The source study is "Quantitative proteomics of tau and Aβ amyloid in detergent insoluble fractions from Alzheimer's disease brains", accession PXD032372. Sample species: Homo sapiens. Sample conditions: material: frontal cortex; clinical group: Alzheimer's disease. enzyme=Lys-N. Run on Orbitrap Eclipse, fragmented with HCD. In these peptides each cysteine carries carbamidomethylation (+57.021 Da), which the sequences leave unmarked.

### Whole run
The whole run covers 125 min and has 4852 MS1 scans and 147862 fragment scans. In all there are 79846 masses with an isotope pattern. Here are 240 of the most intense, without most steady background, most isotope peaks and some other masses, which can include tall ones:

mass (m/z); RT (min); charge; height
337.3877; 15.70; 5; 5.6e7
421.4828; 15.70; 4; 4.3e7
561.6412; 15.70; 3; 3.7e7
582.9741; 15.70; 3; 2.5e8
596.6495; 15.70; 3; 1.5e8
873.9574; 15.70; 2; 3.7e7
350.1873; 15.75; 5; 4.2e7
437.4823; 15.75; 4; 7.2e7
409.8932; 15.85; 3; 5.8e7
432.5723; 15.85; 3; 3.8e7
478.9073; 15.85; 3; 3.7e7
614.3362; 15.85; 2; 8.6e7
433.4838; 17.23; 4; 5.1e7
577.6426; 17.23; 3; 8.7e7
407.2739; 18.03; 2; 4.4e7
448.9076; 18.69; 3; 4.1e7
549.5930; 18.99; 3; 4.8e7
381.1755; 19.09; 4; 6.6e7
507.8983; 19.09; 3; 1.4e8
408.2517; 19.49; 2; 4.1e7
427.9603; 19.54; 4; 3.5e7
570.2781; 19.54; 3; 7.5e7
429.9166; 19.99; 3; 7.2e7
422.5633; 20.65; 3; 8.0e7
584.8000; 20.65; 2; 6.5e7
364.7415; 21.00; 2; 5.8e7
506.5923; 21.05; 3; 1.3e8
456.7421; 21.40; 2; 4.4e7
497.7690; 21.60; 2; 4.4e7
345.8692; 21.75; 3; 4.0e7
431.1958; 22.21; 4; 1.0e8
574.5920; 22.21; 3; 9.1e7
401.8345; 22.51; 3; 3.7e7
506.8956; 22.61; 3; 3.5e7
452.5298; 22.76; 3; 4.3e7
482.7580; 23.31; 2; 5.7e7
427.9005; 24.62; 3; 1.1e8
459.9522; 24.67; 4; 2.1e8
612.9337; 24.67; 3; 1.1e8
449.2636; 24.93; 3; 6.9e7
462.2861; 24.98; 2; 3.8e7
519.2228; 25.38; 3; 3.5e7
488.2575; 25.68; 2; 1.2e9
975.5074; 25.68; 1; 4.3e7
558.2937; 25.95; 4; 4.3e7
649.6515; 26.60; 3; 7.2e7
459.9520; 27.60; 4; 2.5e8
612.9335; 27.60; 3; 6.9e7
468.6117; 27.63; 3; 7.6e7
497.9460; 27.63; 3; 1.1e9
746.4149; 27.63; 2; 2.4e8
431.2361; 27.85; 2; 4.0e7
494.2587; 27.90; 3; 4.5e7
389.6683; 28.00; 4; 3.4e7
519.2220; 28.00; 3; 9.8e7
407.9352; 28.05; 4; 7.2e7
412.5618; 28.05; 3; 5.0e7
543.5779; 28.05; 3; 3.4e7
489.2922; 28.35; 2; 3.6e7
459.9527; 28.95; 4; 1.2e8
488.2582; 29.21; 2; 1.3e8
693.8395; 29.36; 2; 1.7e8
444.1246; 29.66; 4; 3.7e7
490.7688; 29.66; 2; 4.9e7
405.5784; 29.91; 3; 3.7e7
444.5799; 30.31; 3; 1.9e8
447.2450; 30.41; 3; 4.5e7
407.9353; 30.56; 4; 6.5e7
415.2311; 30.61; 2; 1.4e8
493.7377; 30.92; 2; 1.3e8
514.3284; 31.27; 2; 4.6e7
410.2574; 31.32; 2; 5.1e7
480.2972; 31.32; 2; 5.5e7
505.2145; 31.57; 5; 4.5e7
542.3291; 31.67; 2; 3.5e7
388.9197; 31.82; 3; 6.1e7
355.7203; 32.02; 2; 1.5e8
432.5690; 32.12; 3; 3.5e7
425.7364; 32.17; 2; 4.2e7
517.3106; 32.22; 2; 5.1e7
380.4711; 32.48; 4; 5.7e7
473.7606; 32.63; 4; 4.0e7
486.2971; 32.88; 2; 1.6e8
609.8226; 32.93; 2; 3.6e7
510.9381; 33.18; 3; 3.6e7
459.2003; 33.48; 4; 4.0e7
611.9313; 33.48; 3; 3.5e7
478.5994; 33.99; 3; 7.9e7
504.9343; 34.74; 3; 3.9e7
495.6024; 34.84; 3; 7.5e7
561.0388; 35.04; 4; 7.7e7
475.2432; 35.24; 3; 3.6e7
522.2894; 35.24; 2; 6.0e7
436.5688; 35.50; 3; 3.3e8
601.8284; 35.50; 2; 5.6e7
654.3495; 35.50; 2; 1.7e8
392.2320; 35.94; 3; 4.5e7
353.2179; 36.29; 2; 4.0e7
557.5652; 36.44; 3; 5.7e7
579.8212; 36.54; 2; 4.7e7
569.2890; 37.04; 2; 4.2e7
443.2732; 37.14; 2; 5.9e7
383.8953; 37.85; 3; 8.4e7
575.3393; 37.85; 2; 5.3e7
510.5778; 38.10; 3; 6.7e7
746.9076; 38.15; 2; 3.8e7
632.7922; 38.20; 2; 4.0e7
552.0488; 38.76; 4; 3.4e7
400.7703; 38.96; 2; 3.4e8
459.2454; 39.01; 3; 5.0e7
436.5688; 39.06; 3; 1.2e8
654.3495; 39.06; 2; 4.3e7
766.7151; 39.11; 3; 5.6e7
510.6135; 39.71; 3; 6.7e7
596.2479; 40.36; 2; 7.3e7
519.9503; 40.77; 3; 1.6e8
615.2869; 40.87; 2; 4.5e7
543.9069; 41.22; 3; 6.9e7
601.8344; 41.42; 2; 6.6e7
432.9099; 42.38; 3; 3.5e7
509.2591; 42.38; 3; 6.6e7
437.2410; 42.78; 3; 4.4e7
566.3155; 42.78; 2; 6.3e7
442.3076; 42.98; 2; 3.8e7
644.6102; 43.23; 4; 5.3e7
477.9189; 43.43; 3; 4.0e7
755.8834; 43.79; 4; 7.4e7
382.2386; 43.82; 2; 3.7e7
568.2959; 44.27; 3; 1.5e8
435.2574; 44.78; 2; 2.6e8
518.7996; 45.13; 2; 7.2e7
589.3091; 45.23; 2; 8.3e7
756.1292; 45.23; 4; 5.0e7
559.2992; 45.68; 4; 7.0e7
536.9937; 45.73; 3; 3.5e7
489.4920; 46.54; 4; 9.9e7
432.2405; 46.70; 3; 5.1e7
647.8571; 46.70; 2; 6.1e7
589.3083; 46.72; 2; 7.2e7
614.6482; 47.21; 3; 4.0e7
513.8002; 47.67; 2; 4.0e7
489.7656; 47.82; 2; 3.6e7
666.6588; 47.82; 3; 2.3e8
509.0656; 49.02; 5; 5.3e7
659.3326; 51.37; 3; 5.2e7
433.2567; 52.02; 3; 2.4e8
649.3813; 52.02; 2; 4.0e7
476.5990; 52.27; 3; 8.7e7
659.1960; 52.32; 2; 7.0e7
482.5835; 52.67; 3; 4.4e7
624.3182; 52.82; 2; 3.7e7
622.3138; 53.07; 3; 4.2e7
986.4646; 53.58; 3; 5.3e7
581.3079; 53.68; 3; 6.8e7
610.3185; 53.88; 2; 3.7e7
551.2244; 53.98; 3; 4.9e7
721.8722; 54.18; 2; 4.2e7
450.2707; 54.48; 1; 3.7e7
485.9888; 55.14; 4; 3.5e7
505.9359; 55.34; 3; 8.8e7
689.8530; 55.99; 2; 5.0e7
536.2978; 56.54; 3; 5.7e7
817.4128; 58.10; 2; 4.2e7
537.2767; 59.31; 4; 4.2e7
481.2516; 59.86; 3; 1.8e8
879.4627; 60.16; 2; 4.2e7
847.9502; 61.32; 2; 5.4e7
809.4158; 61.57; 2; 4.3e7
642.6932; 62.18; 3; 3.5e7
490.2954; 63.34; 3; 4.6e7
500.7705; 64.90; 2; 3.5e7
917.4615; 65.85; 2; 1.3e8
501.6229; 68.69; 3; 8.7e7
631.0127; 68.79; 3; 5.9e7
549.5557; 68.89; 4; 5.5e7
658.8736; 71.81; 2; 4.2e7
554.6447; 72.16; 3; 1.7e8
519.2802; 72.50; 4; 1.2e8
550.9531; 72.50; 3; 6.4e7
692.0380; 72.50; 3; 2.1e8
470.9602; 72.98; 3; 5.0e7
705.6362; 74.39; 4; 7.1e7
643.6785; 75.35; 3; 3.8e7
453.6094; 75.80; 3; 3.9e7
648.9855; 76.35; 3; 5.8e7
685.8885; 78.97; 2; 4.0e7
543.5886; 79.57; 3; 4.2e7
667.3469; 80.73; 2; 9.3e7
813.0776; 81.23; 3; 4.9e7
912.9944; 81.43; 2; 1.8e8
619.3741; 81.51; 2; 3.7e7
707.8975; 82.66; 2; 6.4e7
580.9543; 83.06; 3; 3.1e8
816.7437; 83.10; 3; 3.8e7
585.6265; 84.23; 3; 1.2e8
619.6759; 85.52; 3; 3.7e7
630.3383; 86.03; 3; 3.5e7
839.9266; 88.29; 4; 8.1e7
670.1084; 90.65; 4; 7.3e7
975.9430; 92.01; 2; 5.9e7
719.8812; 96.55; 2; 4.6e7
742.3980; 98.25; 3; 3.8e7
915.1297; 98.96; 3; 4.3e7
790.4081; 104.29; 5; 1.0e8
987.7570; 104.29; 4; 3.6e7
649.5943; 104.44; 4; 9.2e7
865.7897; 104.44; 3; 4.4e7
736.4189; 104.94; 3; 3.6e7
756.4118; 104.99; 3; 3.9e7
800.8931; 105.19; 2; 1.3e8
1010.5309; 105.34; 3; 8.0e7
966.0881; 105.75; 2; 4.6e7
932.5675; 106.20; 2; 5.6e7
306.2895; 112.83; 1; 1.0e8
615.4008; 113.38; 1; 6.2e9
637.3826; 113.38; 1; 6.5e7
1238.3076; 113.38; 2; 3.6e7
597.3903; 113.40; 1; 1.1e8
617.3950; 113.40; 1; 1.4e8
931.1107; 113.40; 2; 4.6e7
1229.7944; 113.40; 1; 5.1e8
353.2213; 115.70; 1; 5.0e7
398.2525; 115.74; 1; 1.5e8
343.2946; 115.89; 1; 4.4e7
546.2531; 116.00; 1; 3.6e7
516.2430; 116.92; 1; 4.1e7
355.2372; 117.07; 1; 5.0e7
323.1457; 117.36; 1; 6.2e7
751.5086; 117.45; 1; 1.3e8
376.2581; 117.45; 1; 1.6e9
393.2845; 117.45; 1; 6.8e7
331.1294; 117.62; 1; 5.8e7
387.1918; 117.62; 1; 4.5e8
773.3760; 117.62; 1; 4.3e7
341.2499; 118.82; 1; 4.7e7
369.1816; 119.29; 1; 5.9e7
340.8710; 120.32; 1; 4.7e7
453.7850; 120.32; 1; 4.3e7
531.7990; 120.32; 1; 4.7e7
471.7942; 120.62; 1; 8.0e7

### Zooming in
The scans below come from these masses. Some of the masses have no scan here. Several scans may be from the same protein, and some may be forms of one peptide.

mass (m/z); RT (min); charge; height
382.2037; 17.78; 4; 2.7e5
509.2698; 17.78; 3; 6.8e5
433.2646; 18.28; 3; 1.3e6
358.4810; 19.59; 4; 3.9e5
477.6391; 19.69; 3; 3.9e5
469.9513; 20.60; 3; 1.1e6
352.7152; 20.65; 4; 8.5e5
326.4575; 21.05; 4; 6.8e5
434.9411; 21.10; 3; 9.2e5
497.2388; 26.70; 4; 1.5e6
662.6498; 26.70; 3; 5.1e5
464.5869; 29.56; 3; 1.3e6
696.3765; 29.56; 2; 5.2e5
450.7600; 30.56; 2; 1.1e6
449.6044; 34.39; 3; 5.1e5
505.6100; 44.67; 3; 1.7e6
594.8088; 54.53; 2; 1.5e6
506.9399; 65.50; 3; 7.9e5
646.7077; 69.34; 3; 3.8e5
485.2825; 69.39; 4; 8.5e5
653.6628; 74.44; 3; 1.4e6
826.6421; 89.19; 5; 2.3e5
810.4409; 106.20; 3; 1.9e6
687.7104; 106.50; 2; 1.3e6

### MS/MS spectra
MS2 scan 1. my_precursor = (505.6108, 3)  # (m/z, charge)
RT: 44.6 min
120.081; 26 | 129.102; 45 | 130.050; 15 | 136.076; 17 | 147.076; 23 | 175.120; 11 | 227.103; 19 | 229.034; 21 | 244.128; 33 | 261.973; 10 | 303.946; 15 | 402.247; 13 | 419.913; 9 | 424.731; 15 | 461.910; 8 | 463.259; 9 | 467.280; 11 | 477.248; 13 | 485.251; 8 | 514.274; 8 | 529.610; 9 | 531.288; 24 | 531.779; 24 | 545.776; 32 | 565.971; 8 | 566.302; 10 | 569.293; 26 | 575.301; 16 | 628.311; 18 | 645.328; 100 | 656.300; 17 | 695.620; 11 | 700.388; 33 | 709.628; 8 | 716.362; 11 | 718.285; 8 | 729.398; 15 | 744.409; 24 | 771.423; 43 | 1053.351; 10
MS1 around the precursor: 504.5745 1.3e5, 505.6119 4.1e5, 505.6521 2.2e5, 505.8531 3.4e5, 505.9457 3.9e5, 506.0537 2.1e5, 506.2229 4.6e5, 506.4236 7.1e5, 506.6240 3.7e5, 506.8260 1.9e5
Peak annotations: y1 (175.120); y3 (402.247); b4-NH3 (467.280); y4 (531.288); y5-NH3 (628.311); y5 (645.328); b6 (700.388); y6 (744.409); b7 (771.423)
Proposed peptides: {"KLLESEAVNENLR": "99%"}

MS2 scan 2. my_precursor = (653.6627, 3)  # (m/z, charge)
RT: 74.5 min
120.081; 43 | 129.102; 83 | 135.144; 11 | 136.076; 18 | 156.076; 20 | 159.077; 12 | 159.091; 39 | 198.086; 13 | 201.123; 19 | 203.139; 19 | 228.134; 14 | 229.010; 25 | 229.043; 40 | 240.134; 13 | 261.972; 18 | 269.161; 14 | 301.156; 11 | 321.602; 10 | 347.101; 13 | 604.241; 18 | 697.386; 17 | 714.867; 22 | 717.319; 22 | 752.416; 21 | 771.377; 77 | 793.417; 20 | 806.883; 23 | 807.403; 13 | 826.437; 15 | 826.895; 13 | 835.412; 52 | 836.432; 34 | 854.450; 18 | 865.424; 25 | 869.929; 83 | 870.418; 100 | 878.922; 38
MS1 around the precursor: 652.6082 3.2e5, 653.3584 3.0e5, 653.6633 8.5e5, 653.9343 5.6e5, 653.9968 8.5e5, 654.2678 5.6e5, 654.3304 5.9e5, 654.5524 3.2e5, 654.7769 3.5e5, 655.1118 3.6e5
Peak annotations: internal AS (159.077); immonium W (159.091); internal SI (201.123); y2 (203.139); b2-H2O (240.134); internal CAD (347.101); b5 (604.241); b6 (717.319); b13(2+) (771.377); b14(2+) (806.883); b15-NH3(2+) (826.895); b15(2+) (835.412); b16-H2O(2+) (869.929); b16-NH3(2+) (870.418); b16(2+) (878.922)
Proposed peptides: {"KECADLWPRIASNAGSIA": "90%"}

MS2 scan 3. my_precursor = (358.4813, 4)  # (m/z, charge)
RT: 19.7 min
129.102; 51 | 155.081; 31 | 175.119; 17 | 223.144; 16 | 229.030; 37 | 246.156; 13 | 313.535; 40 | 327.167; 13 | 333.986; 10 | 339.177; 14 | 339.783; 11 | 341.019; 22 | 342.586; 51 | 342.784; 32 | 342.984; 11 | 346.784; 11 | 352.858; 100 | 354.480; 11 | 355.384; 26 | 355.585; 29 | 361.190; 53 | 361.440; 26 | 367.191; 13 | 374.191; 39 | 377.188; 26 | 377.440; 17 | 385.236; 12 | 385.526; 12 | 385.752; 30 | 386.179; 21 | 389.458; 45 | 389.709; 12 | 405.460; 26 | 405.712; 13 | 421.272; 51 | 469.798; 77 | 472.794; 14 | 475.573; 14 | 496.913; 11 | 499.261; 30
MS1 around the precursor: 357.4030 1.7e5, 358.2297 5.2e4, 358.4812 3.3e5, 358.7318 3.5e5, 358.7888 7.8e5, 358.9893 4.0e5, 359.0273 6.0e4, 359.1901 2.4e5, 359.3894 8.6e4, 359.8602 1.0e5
Peak annotations: b2(2+) (129.102); y1 (175.119); y8(3+) (313.535); y6(2+) (385.752); y7(2+) (421.272); y8(2+) (469.798)
Proposed peptides: {"KKVHPAVVIRQR": "90%"}

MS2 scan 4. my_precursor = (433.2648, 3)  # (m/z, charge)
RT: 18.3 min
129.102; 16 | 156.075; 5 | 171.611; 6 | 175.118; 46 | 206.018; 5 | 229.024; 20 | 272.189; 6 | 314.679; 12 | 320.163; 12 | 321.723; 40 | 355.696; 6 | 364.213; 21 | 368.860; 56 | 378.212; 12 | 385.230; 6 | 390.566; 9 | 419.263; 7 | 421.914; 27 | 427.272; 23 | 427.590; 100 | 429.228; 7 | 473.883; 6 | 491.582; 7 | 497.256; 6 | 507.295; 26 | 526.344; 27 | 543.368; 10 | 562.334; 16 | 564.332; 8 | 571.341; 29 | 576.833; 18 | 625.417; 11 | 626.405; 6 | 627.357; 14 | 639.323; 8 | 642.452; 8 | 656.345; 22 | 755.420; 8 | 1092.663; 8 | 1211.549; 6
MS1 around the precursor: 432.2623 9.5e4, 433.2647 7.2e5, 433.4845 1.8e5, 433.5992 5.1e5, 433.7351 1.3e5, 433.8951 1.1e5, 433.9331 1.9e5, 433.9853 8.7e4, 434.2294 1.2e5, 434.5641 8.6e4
Peak annotations: y1 (175.118); y4(2+) (272.189); b5-NH3(2+) (320.163); y5(2+) (321.723); b6(2+) (378.212); y9(3+) (390.566); y3-NH3 (427.272); precursor-NH3(3+) (427.590); y8(2+) (507.295); y4-NH3 (526.344); y4 (543.368); b9(2+) (562.334); y9-NH3(2+) (576.833); y5-NH3 (625.417); b5-NH3 (639.323); b5 (656.345); b6 (755.420)
Proposed peptides: {"KRNQEVVLRR": "90%"}

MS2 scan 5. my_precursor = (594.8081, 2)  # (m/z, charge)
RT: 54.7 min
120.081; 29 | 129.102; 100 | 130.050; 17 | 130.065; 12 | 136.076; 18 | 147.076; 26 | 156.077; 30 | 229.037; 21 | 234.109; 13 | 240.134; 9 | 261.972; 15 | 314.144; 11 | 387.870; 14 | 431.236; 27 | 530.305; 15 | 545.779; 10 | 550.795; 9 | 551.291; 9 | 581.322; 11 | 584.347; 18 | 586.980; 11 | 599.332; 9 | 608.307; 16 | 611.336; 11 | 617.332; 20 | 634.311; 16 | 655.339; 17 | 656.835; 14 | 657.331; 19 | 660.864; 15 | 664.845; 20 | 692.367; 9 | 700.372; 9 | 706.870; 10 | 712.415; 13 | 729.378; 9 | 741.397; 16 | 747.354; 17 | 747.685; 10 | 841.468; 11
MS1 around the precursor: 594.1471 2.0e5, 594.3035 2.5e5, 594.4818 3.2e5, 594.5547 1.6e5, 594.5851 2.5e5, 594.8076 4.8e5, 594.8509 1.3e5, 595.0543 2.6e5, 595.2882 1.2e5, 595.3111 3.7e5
Peak annotations: y1-NH3 (130.050); y1 (147.076); y2 (234.109); b5-H2O (581.322); b5 (599.332); b6 (712.415); b7 (841.468)
Proposed peptides: {"KLIDELENSQ": "90%"}

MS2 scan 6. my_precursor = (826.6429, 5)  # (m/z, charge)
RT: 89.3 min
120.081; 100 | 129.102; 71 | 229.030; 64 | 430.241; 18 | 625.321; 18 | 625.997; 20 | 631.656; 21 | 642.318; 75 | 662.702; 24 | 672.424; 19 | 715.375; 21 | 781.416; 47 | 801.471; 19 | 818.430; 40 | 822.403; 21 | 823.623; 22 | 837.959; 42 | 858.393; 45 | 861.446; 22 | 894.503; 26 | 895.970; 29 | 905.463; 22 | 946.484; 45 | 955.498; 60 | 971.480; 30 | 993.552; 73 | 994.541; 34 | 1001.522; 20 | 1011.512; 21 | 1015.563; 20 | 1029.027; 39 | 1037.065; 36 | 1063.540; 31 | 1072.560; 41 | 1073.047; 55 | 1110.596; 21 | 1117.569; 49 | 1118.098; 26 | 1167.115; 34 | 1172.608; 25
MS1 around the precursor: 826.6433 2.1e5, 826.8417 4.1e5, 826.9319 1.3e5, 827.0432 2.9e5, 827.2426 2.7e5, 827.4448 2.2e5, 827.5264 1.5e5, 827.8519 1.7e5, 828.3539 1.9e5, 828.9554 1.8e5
Peak annotations: immonium F (120.081); y1-H2O (129.102); y18(3+) (662.702); y6 (672.424); b20(3+) (715.375); y14(2+) (781.416); y7 (801.471); y15(2+) (837.959); b16(2+) (861.446); y16(2+) (894.503); b17-H2O(2+) (895.970); b18-H2O(2+) (946.484); b18(2+) (955.498); y18(2+) (993.552); b19(2+) (1029.027); y19(2+) (1037.065); b20-H2O(2+) (1063.540); b20(2+) (1072.560); y20(2+) (1110.596)
Proposed peptides: {"KNLTRATARAPYFSGSSTFSPTILSSDKETIEIIDLAK": "60%"}
Likely also present: KNRPTSISWDGLDSGKLYTLVLTDPDAPSR (4+, m/z 826.43): y4 (430.241); y6 (642.318); y8 (858.393); y9 (971.480)

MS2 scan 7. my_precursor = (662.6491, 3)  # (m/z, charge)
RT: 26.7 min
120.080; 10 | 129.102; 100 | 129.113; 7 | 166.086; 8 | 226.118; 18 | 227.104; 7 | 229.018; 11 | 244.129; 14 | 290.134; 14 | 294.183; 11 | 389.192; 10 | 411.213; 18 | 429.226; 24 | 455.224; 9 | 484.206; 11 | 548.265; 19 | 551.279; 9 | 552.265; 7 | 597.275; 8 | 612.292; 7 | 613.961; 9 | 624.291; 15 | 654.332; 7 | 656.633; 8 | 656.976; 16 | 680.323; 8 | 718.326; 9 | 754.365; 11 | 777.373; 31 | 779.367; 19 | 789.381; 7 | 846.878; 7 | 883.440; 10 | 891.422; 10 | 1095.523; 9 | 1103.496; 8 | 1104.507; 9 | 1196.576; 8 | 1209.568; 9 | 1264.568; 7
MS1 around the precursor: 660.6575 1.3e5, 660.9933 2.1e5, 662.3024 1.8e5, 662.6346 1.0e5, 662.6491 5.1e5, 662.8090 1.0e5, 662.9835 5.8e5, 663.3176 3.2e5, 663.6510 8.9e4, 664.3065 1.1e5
Peak annotations: immonium F (120.080); y1 (166.086); internal PE (227.104); internal DK (244.129); y2 (294.183); y7(2+) (389.192); b3-H2O (411.213); b3 (429.226); internal PDKN (455.224); internal PEAAD (484.206); b9(2+) (548.265); y5 (551.279); precursor-NH3(3+) (656.976); y6 (680.323); b12(2+) (718.326); y7 (777.373); y14(2+) (779.367); b14(2+) (789.381); b15(2+) (846.878); b7 (883.440); y8 (891.422); b9 (1095.523); y10 (1103.496); y10+i (1104.507); b10 (1209.568)
Proposed peptides: {"KYHPDKNPDNPEAADKF": "99%"}

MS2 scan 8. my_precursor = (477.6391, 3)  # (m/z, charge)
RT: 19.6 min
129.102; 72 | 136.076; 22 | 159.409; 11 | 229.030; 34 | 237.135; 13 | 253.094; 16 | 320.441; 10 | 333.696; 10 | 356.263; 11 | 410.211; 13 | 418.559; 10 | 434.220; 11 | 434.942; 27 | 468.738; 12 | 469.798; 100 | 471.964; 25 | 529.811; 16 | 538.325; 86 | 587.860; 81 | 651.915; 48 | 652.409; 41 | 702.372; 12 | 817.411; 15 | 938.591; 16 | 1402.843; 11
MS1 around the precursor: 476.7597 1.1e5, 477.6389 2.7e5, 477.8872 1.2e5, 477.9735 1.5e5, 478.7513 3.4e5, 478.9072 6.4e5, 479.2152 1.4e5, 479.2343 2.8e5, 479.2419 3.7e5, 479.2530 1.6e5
Peak annotations: b2(2+) (129.102); internal VH (237.135); b3 (356.263); y11(3+) (434.942); y8(2+) (469.798); precursor-NH3(3+) (471.964); y9-NH3(2+) (529.811); y9(2+) (538.325); y10(2+) (587.860); y11(2+) (651.915); y8 (938.591)
Proposed peptides: {"KKVHPAVVIRQR": "90%"}

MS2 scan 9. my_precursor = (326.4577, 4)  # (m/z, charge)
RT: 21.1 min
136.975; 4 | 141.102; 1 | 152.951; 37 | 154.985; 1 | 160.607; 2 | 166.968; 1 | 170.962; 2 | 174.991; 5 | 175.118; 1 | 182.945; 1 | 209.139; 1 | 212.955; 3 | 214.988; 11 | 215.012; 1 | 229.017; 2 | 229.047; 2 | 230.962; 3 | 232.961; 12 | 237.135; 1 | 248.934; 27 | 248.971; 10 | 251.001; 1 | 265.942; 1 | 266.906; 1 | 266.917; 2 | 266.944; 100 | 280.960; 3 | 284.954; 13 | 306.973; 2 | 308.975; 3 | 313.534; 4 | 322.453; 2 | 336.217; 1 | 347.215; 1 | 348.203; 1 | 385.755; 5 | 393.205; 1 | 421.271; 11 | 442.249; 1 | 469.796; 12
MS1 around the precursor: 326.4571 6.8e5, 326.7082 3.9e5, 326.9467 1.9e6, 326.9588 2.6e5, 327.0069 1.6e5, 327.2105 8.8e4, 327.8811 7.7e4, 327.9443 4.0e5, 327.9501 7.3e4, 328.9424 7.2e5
Against scan 3, the neutral mass is about 128.09 Da lighter. The peaks in common include that scan's y1, y6(2+), y7(2+), y8(2+) and y8(3+).
Peak annotations: y1 (175.118); y8(3+) (313.534); y5(2+) (336.217); b3-H2O (347.215); b3-NH3 (348.203); y6(2+) (385.755); y7(2+) (421.271); y3-NH3 (442.249); y8(2+) (469.796)
Proposed peptides: {"KVHPAVVIRQR": "90%"}

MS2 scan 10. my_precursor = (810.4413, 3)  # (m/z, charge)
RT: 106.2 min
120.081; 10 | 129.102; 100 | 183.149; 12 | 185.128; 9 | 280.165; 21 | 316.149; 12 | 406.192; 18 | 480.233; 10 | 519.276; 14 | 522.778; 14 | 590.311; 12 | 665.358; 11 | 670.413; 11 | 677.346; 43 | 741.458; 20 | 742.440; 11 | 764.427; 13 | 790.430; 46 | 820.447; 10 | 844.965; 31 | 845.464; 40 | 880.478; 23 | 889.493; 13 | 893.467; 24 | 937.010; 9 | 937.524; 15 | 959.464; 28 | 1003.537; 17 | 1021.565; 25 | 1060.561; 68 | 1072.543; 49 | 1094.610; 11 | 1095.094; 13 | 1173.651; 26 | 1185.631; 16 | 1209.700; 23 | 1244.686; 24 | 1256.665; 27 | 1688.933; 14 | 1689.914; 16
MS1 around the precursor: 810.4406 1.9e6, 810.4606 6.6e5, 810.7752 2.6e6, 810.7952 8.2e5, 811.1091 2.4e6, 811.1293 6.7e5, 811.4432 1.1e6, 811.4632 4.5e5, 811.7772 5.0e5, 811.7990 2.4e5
Peak annotations: internal LA (185.128); y4 (406.192); b9(2+) (480.233); y5 (519.276); y6 (590.311); y7 (677.346); y16(2+) (764.427); y8 (790.430); b16(2+) (820.447); y9 (889.493); b9 (959.464); y10 (1003.537); y11 (1060.561); b10 (1072.543); y12 (1173.651); b11 (1185.631); y13 (1244.686); b12 (1256.665)
Proposed peptides: {"KEGISINCGLLALGNVISALGDKS": "99%"}

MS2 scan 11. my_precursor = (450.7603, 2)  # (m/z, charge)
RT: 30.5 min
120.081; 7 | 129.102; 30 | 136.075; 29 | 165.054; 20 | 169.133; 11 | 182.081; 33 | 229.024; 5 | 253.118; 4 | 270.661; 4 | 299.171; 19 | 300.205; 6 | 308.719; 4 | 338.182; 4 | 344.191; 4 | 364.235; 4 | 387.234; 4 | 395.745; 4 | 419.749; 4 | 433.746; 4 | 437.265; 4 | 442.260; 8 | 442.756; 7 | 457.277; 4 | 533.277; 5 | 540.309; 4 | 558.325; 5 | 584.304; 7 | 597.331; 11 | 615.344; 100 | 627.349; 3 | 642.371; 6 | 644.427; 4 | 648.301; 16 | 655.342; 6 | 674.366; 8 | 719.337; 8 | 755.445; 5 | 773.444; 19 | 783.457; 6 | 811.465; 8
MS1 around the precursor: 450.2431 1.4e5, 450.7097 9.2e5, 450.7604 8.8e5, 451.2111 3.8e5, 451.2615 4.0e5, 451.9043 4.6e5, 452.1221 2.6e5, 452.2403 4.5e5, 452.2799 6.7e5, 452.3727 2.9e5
Peak annotations: b6-H2O(2+) (270.661); b7-H2O(2+) (299.171); b4 (344.191); b5 (457.277); b6-H2O (540.309); b6 (558.325); b7-H2O (597.331); b7 (615.344); b9 (811.465)
Proposed peptides: {"KGSAITGPVA": "99%"}

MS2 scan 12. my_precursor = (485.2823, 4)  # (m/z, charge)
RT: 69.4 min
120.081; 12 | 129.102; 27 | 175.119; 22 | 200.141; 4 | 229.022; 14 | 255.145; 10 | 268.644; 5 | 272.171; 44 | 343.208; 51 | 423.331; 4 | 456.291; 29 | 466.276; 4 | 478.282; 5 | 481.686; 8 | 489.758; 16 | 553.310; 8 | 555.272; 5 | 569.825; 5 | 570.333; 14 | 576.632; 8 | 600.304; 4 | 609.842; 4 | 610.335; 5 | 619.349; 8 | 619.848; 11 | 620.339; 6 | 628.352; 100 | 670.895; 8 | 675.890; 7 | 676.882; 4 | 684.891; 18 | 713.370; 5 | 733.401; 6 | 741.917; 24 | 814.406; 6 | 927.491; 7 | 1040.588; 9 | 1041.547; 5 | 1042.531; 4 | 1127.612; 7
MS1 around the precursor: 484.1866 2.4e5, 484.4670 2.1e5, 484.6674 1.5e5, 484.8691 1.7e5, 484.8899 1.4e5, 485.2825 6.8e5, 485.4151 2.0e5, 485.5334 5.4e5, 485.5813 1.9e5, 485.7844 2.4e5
Peak annotations: y1 (175.119); y2-NH3 (255.145); y2 (272.171); y3 (343.208); y4 (456.291); y5-NH3 (553.310); y5 (570.333); b11-H2O(2+) (619.349); b11-H2O(2+)+i (619.848); b11(2+) (628.352); b12-H2O(2+) (675.890); b12(2+) (684.891); b13-NH3(2+) (733.401); b13(2+) (741.917); y8 (927.491)
Proposed peptides: {"KSLLTQLRAEDLNIAPR": "90%"}

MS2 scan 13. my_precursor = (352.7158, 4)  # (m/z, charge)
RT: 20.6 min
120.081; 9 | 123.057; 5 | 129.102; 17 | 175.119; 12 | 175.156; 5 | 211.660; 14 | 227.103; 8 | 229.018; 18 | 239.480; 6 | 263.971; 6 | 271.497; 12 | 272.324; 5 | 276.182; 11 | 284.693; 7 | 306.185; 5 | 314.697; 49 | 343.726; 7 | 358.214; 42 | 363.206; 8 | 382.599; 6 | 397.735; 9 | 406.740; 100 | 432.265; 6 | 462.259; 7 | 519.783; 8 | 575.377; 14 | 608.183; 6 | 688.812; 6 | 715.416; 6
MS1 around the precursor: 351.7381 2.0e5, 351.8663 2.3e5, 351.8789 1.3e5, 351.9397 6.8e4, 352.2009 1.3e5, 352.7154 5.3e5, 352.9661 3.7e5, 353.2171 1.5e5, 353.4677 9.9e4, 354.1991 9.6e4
Peak annotations: b2(2+) (129.102); y1 (175.119); internal PE (227.103); y7(3+) (271.497); y5-NH3(2+) (306.185); y5(2+) (314.697); y6(2+) (358.214); y7-H2O(2+) (397.735); y7(2+) (406.740); y3 (432.265); y8-H2O(2+) (462.259); y9(2+) (519.783); y6 (715.416)
Proposed peptides: {"KKIPEPSPVTRR": "99%"}

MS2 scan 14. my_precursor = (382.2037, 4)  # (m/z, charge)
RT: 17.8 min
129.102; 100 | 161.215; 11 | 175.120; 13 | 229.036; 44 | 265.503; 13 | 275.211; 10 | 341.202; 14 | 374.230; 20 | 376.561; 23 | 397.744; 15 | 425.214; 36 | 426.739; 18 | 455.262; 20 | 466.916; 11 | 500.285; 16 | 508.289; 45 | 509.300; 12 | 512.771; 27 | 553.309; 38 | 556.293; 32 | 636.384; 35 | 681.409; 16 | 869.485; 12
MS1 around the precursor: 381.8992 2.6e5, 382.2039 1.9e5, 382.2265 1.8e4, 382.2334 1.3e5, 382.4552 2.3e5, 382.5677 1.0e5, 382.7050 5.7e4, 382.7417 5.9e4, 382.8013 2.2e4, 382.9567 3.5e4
Peak annotations: y1 (175.120); y6(3+) (265.503); y5(2+) (341.202); y6(2+) (397.744); y3 (425.214); y7(2+) (455.262); y8(2+) (512.771); y4 (553.309); y9(2+) (556.293); y5 (681.409)
Proposed peptides: {"KNATSDDIKKSYR": "99%"}

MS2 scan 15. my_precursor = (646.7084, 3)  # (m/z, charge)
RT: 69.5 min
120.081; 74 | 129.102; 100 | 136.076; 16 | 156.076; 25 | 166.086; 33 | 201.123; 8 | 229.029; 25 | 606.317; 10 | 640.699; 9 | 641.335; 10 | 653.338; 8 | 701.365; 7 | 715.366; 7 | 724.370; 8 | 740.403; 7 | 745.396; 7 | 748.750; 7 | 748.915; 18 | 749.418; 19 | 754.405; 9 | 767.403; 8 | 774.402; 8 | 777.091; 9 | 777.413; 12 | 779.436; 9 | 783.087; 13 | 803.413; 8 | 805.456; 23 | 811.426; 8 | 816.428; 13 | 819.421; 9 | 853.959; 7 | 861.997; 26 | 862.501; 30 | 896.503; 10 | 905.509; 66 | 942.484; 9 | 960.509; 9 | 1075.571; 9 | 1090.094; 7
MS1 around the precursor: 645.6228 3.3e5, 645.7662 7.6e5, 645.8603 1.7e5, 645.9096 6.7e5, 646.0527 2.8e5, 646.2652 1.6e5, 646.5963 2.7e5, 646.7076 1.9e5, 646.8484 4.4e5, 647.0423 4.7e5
Peak annotations: precursor-H2O(3+) (640.699); y13-NH3(2+) (740.403); y13(2+) (748.915); y13(2+)+i (749.418); y14(2+) (805.456); y15(2+) (861.997); y15(2+)+i (862.501); y16-H2O(2+) (896.503); y16(2+) (905.509)
Proposed peptides: {"KSLLTQLRAEDLNIAPR": "90%"}

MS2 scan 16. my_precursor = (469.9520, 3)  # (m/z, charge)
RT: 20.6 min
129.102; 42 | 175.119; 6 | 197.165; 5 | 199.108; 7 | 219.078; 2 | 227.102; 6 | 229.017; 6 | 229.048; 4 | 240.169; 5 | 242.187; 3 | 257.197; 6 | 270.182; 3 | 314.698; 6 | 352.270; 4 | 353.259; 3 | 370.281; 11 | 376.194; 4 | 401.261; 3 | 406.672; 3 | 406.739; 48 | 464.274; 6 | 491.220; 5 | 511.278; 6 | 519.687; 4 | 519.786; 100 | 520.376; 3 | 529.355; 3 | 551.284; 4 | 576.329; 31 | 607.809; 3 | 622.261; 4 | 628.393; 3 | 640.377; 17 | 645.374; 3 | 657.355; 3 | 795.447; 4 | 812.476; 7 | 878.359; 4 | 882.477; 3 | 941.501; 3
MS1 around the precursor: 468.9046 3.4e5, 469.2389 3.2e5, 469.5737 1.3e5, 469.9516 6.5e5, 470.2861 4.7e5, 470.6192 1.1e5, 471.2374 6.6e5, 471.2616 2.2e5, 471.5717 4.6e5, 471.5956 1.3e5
Same neutral mass as scan 13, at another charge and at about the same time. Shared peaks include that scan's b2(2+), y1, y5(2+), y7(2+) and y9(2+).
Peak annotations: b2(2+) (129.102); y1 (175.119); internal PE-CO (199.108); internal PE (227.102); b2-NH3 (240.169); internal KI (242.187); b2 (257.197); y5(2+) (314.698); b3-H2O (352.270); b3-NH3 (353.259); b3 (370.281); y7(2+) (406.739); precursor-NH3(3+) (464.274); y9-NH3(2+) (511.278); y9(2+) (519.786); y10(2+) (576.329); y5 (628.393); y11(2+) (640.377); y7-NH3 (795.447); y7 (812.476)
Proposed peptides: {"KKIPEPSPVTRR": "99%"}

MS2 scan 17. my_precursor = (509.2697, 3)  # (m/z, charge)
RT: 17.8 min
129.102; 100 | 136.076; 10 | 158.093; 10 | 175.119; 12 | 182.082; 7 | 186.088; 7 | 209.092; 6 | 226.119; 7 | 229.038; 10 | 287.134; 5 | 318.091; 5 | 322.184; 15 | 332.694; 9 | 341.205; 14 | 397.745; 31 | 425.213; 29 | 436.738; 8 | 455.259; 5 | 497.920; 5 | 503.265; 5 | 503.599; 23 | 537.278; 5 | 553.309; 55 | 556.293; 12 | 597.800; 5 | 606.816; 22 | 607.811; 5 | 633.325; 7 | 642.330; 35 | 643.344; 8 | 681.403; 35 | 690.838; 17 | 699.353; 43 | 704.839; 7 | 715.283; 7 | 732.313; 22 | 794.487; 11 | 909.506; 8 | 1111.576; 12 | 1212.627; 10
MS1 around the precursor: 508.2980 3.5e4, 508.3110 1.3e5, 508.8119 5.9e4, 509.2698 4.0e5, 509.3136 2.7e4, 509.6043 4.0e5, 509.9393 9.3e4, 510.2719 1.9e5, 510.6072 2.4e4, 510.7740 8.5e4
Same neutral mass as scan 14, in a different charge state and at about the same time. Recurring here: that scan's y1, y3, y4, y5, y5(2+), y6(2+), y7(2+) and y9(2+).
Peak annotations: immonium Y (136.076); y1-NH3 (158.093); y1 (175.119); internal NA (186.088); b2-NH3 (226.119); internal NAT (287.134); internal SDD (318.091); y5-NH3(2+) (332.694); y5(2+) (341.205); y6(2+) (397.745); y3 (425.213); y7(2+) (455.259); precursor-H2O(3+) (503.265); precursor-NH3(3+) (503.599); y4 (553.309); y9(2+) (556.293); y10-H2O(2+) (597.800); y10(2+) (606.816); y11-H2O(2+) (633.325); y11(2+) (642.330); y5 (681.403); y12-NH3(2+) (690.838); y12(2+) (699.353); b7-NH3 (715.283); b7 (732.313); y6 (794.487); y7 (909.506); y9 (1111.576); y10 (1212.627)
Proposed peptides: {"KNATSDDIKKSYR": "99%"}

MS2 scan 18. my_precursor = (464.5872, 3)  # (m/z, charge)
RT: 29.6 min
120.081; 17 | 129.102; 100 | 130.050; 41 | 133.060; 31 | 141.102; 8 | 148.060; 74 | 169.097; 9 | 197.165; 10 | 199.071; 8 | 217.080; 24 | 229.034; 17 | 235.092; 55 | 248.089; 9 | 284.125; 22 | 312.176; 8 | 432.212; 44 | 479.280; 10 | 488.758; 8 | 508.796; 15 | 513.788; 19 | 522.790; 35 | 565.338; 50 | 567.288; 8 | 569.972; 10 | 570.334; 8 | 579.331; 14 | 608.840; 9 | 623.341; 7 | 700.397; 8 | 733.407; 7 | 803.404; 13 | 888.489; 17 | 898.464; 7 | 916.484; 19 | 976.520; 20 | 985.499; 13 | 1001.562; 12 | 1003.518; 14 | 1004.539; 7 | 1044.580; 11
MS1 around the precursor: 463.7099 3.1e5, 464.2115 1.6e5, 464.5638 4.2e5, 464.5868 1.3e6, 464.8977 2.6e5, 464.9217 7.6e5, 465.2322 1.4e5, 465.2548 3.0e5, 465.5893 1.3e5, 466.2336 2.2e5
Peak annotations: y1-H2O (130.050); b3-H2O(2+) (141.102); y1 (148.060); y2-H2O (217.080); y2 (235.092); b9(2+) (479.280); b10-H2O(2+) (513.788); b10(2+) (522.790); b11-H2O(2+) (570.334); b11(2+) (579.331); b10 (1044.580)
Proposed peptides: {"KIGSISRQSSLSE": "90%"}

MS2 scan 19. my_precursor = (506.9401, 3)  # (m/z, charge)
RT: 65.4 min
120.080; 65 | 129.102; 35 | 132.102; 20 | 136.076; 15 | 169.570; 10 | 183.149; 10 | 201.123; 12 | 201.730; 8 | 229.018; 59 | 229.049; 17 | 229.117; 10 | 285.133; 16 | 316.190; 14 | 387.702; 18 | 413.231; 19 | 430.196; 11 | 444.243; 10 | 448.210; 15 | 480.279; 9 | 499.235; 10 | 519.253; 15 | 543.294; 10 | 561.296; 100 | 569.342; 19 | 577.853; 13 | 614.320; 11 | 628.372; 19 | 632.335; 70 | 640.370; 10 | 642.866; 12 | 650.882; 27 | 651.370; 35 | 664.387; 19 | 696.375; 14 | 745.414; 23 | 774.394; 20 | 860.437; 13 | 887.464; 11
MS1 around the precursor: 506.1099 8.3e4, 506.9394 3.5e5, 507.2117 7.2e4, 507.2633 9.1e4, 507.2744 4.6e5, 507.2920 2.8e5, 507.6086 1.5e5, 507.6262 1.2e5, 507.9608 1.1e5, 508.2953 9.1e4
Peak annotations: immonium F (120.080); y1 (132.102); internal DL-CO (201.123); internal DL (229.117); internal FH (285.133); b6(2+) (387.702); b3 (413.231); b7(2+) (444.243); y5-H2O (543.294); y5 (561.296); y6-H2O (614.320); y6 (632.335); y7 (745.414); b6 (774.394); y8 (860.437); b7 (887.464)
Proposed peptides: {"KFHFVDLAGSERL": "99%"}

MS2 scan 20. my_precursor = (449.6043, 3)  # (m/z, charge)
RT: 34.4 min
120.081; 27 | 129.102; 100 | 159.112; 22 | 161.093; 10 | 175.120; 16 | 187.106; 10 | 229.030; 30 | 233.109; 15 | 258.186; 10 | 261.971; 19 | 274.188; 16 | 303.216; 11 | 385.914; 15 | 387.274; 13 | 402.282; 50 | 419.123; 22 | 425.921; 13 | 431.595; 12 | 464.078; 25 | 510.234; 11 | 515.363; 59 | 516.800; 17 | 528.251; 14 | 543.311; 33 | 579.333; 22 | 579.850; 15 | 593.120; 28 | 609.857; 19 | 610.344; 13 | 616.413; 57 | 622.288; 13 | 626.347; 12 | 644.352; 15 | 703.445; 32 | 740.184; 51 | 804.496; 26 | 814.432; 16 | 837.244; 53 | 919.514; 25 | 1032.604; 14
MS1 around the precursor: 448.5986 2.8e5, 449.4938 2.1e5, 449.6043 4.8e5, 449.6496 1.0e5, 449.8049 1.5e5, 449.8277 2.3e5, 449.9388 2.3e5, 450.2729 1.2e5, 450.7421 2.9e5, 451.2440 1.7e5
Peak annotations: y1-H2O (129.102); internal SV-CO (159.112); internal SV (187.106); y4(2+) (258.186); y2 (303.216); y3 (402.282); y4 (515.363); y9(2+) (516.800); b5 (543.311); y11(2+) (609.857); y5 (616.413); b6-H2O (626.347); b6 (644.352); y6 (703.445); y7 (804.496); b8-H2O (814.432); y8 (919.514); y9 (1032.604)
Proposed peptides: {"KSVIDTSTIVRK": "99%"}

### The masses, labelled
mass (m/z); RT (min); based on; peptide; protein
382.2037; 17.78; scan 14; KNATSDDIKKSYR; DNAJC5
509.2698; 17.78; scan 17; KNATSDDIKKSYR; DNAJC5
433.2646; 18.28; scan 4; KRNQEVVLRR; KIF21A
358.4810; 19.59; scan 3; KKVHPAVVIRQR; RPL23
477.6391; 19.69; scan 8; KKVHPAVVIRQR; RPL23
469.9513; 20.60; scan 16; KKIPEPSPVTRR; KIF21A
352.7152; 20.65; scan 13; KKIPEPSPVTRR; KIF21A
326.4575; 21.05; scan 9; KVHPAVVIRQR; RPL23
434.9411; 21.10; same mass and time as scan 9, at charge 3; KVHPAVVIRQR; RPL23
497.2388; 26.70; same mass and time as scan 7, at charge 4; KYHPDKNPDNPEAADKF; DNAJC5
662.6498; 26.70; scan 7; KYHPDKNPDNPEAADKF; DNAJC5
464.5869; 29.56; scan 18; KIGSISRQSSLSE; KIF21A
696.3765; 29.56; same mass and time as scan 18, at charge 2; KIGSISRQSSLSE; KIF21A
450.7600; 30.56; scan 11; KGSAITGPVA; RPL23
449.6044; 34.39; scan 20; KSVIDTSTIVRK; STRN
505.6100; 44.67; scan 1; KLLESEAVNENLR; KIF21A
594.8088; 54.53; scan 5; KLIDELENSQ; KIF21A (or a close relative)
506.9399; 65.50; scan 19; KFHFVDLAGSERL; KIF21A (or a close relative)
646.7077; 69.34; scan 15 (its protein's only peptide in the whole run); KSLLTQLRAEDLNIAPR; ADO (rests on one peptide)
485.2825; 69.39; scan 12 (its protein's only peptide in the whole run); KSLLTQLRAEDLNIAPR; ADO (rests on one peptide)
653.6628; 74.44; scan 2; KECADLWPRIASNAGSIA; RPL23
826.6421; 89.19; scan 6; KNLTRATARAPYFSGSSTFSPTILSSDKETIEIIDLAK (uncertain); KIF21A, if the peptide is right
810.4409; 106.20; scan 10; KEGISINCGLLALGNVISALGDKS; KIF21A
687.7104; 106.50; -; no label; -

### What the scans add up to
- Scans 1, 4, 5, 10, 13, 16, 18 and 19: 7 peptides of Kinesin-like protein KIF21A (KIF21A, Q7Z4S6). These scans cover residues 269-281, 292-315, 492-504, 659-668, 816-825 and 1220-1244 of its 1674 residues. 2 of the peptides could also come from a close relative. Scan 6 may belong here too.
- Scans 2, 3, 8, 9 and 11: 4 peptides of Large ribosomal subunit protein uL14 (RPL23, P62829). These scans cover residues 74-85 and 113-140 of its 140 residues.
- Scans 7, 14 and 17: 2 peptides of DnaJ homolog subfamily C member 5 (DNAJC5, Q9H3Z4). These scans cover residues 24-36 and 41-57 of its 198 residues.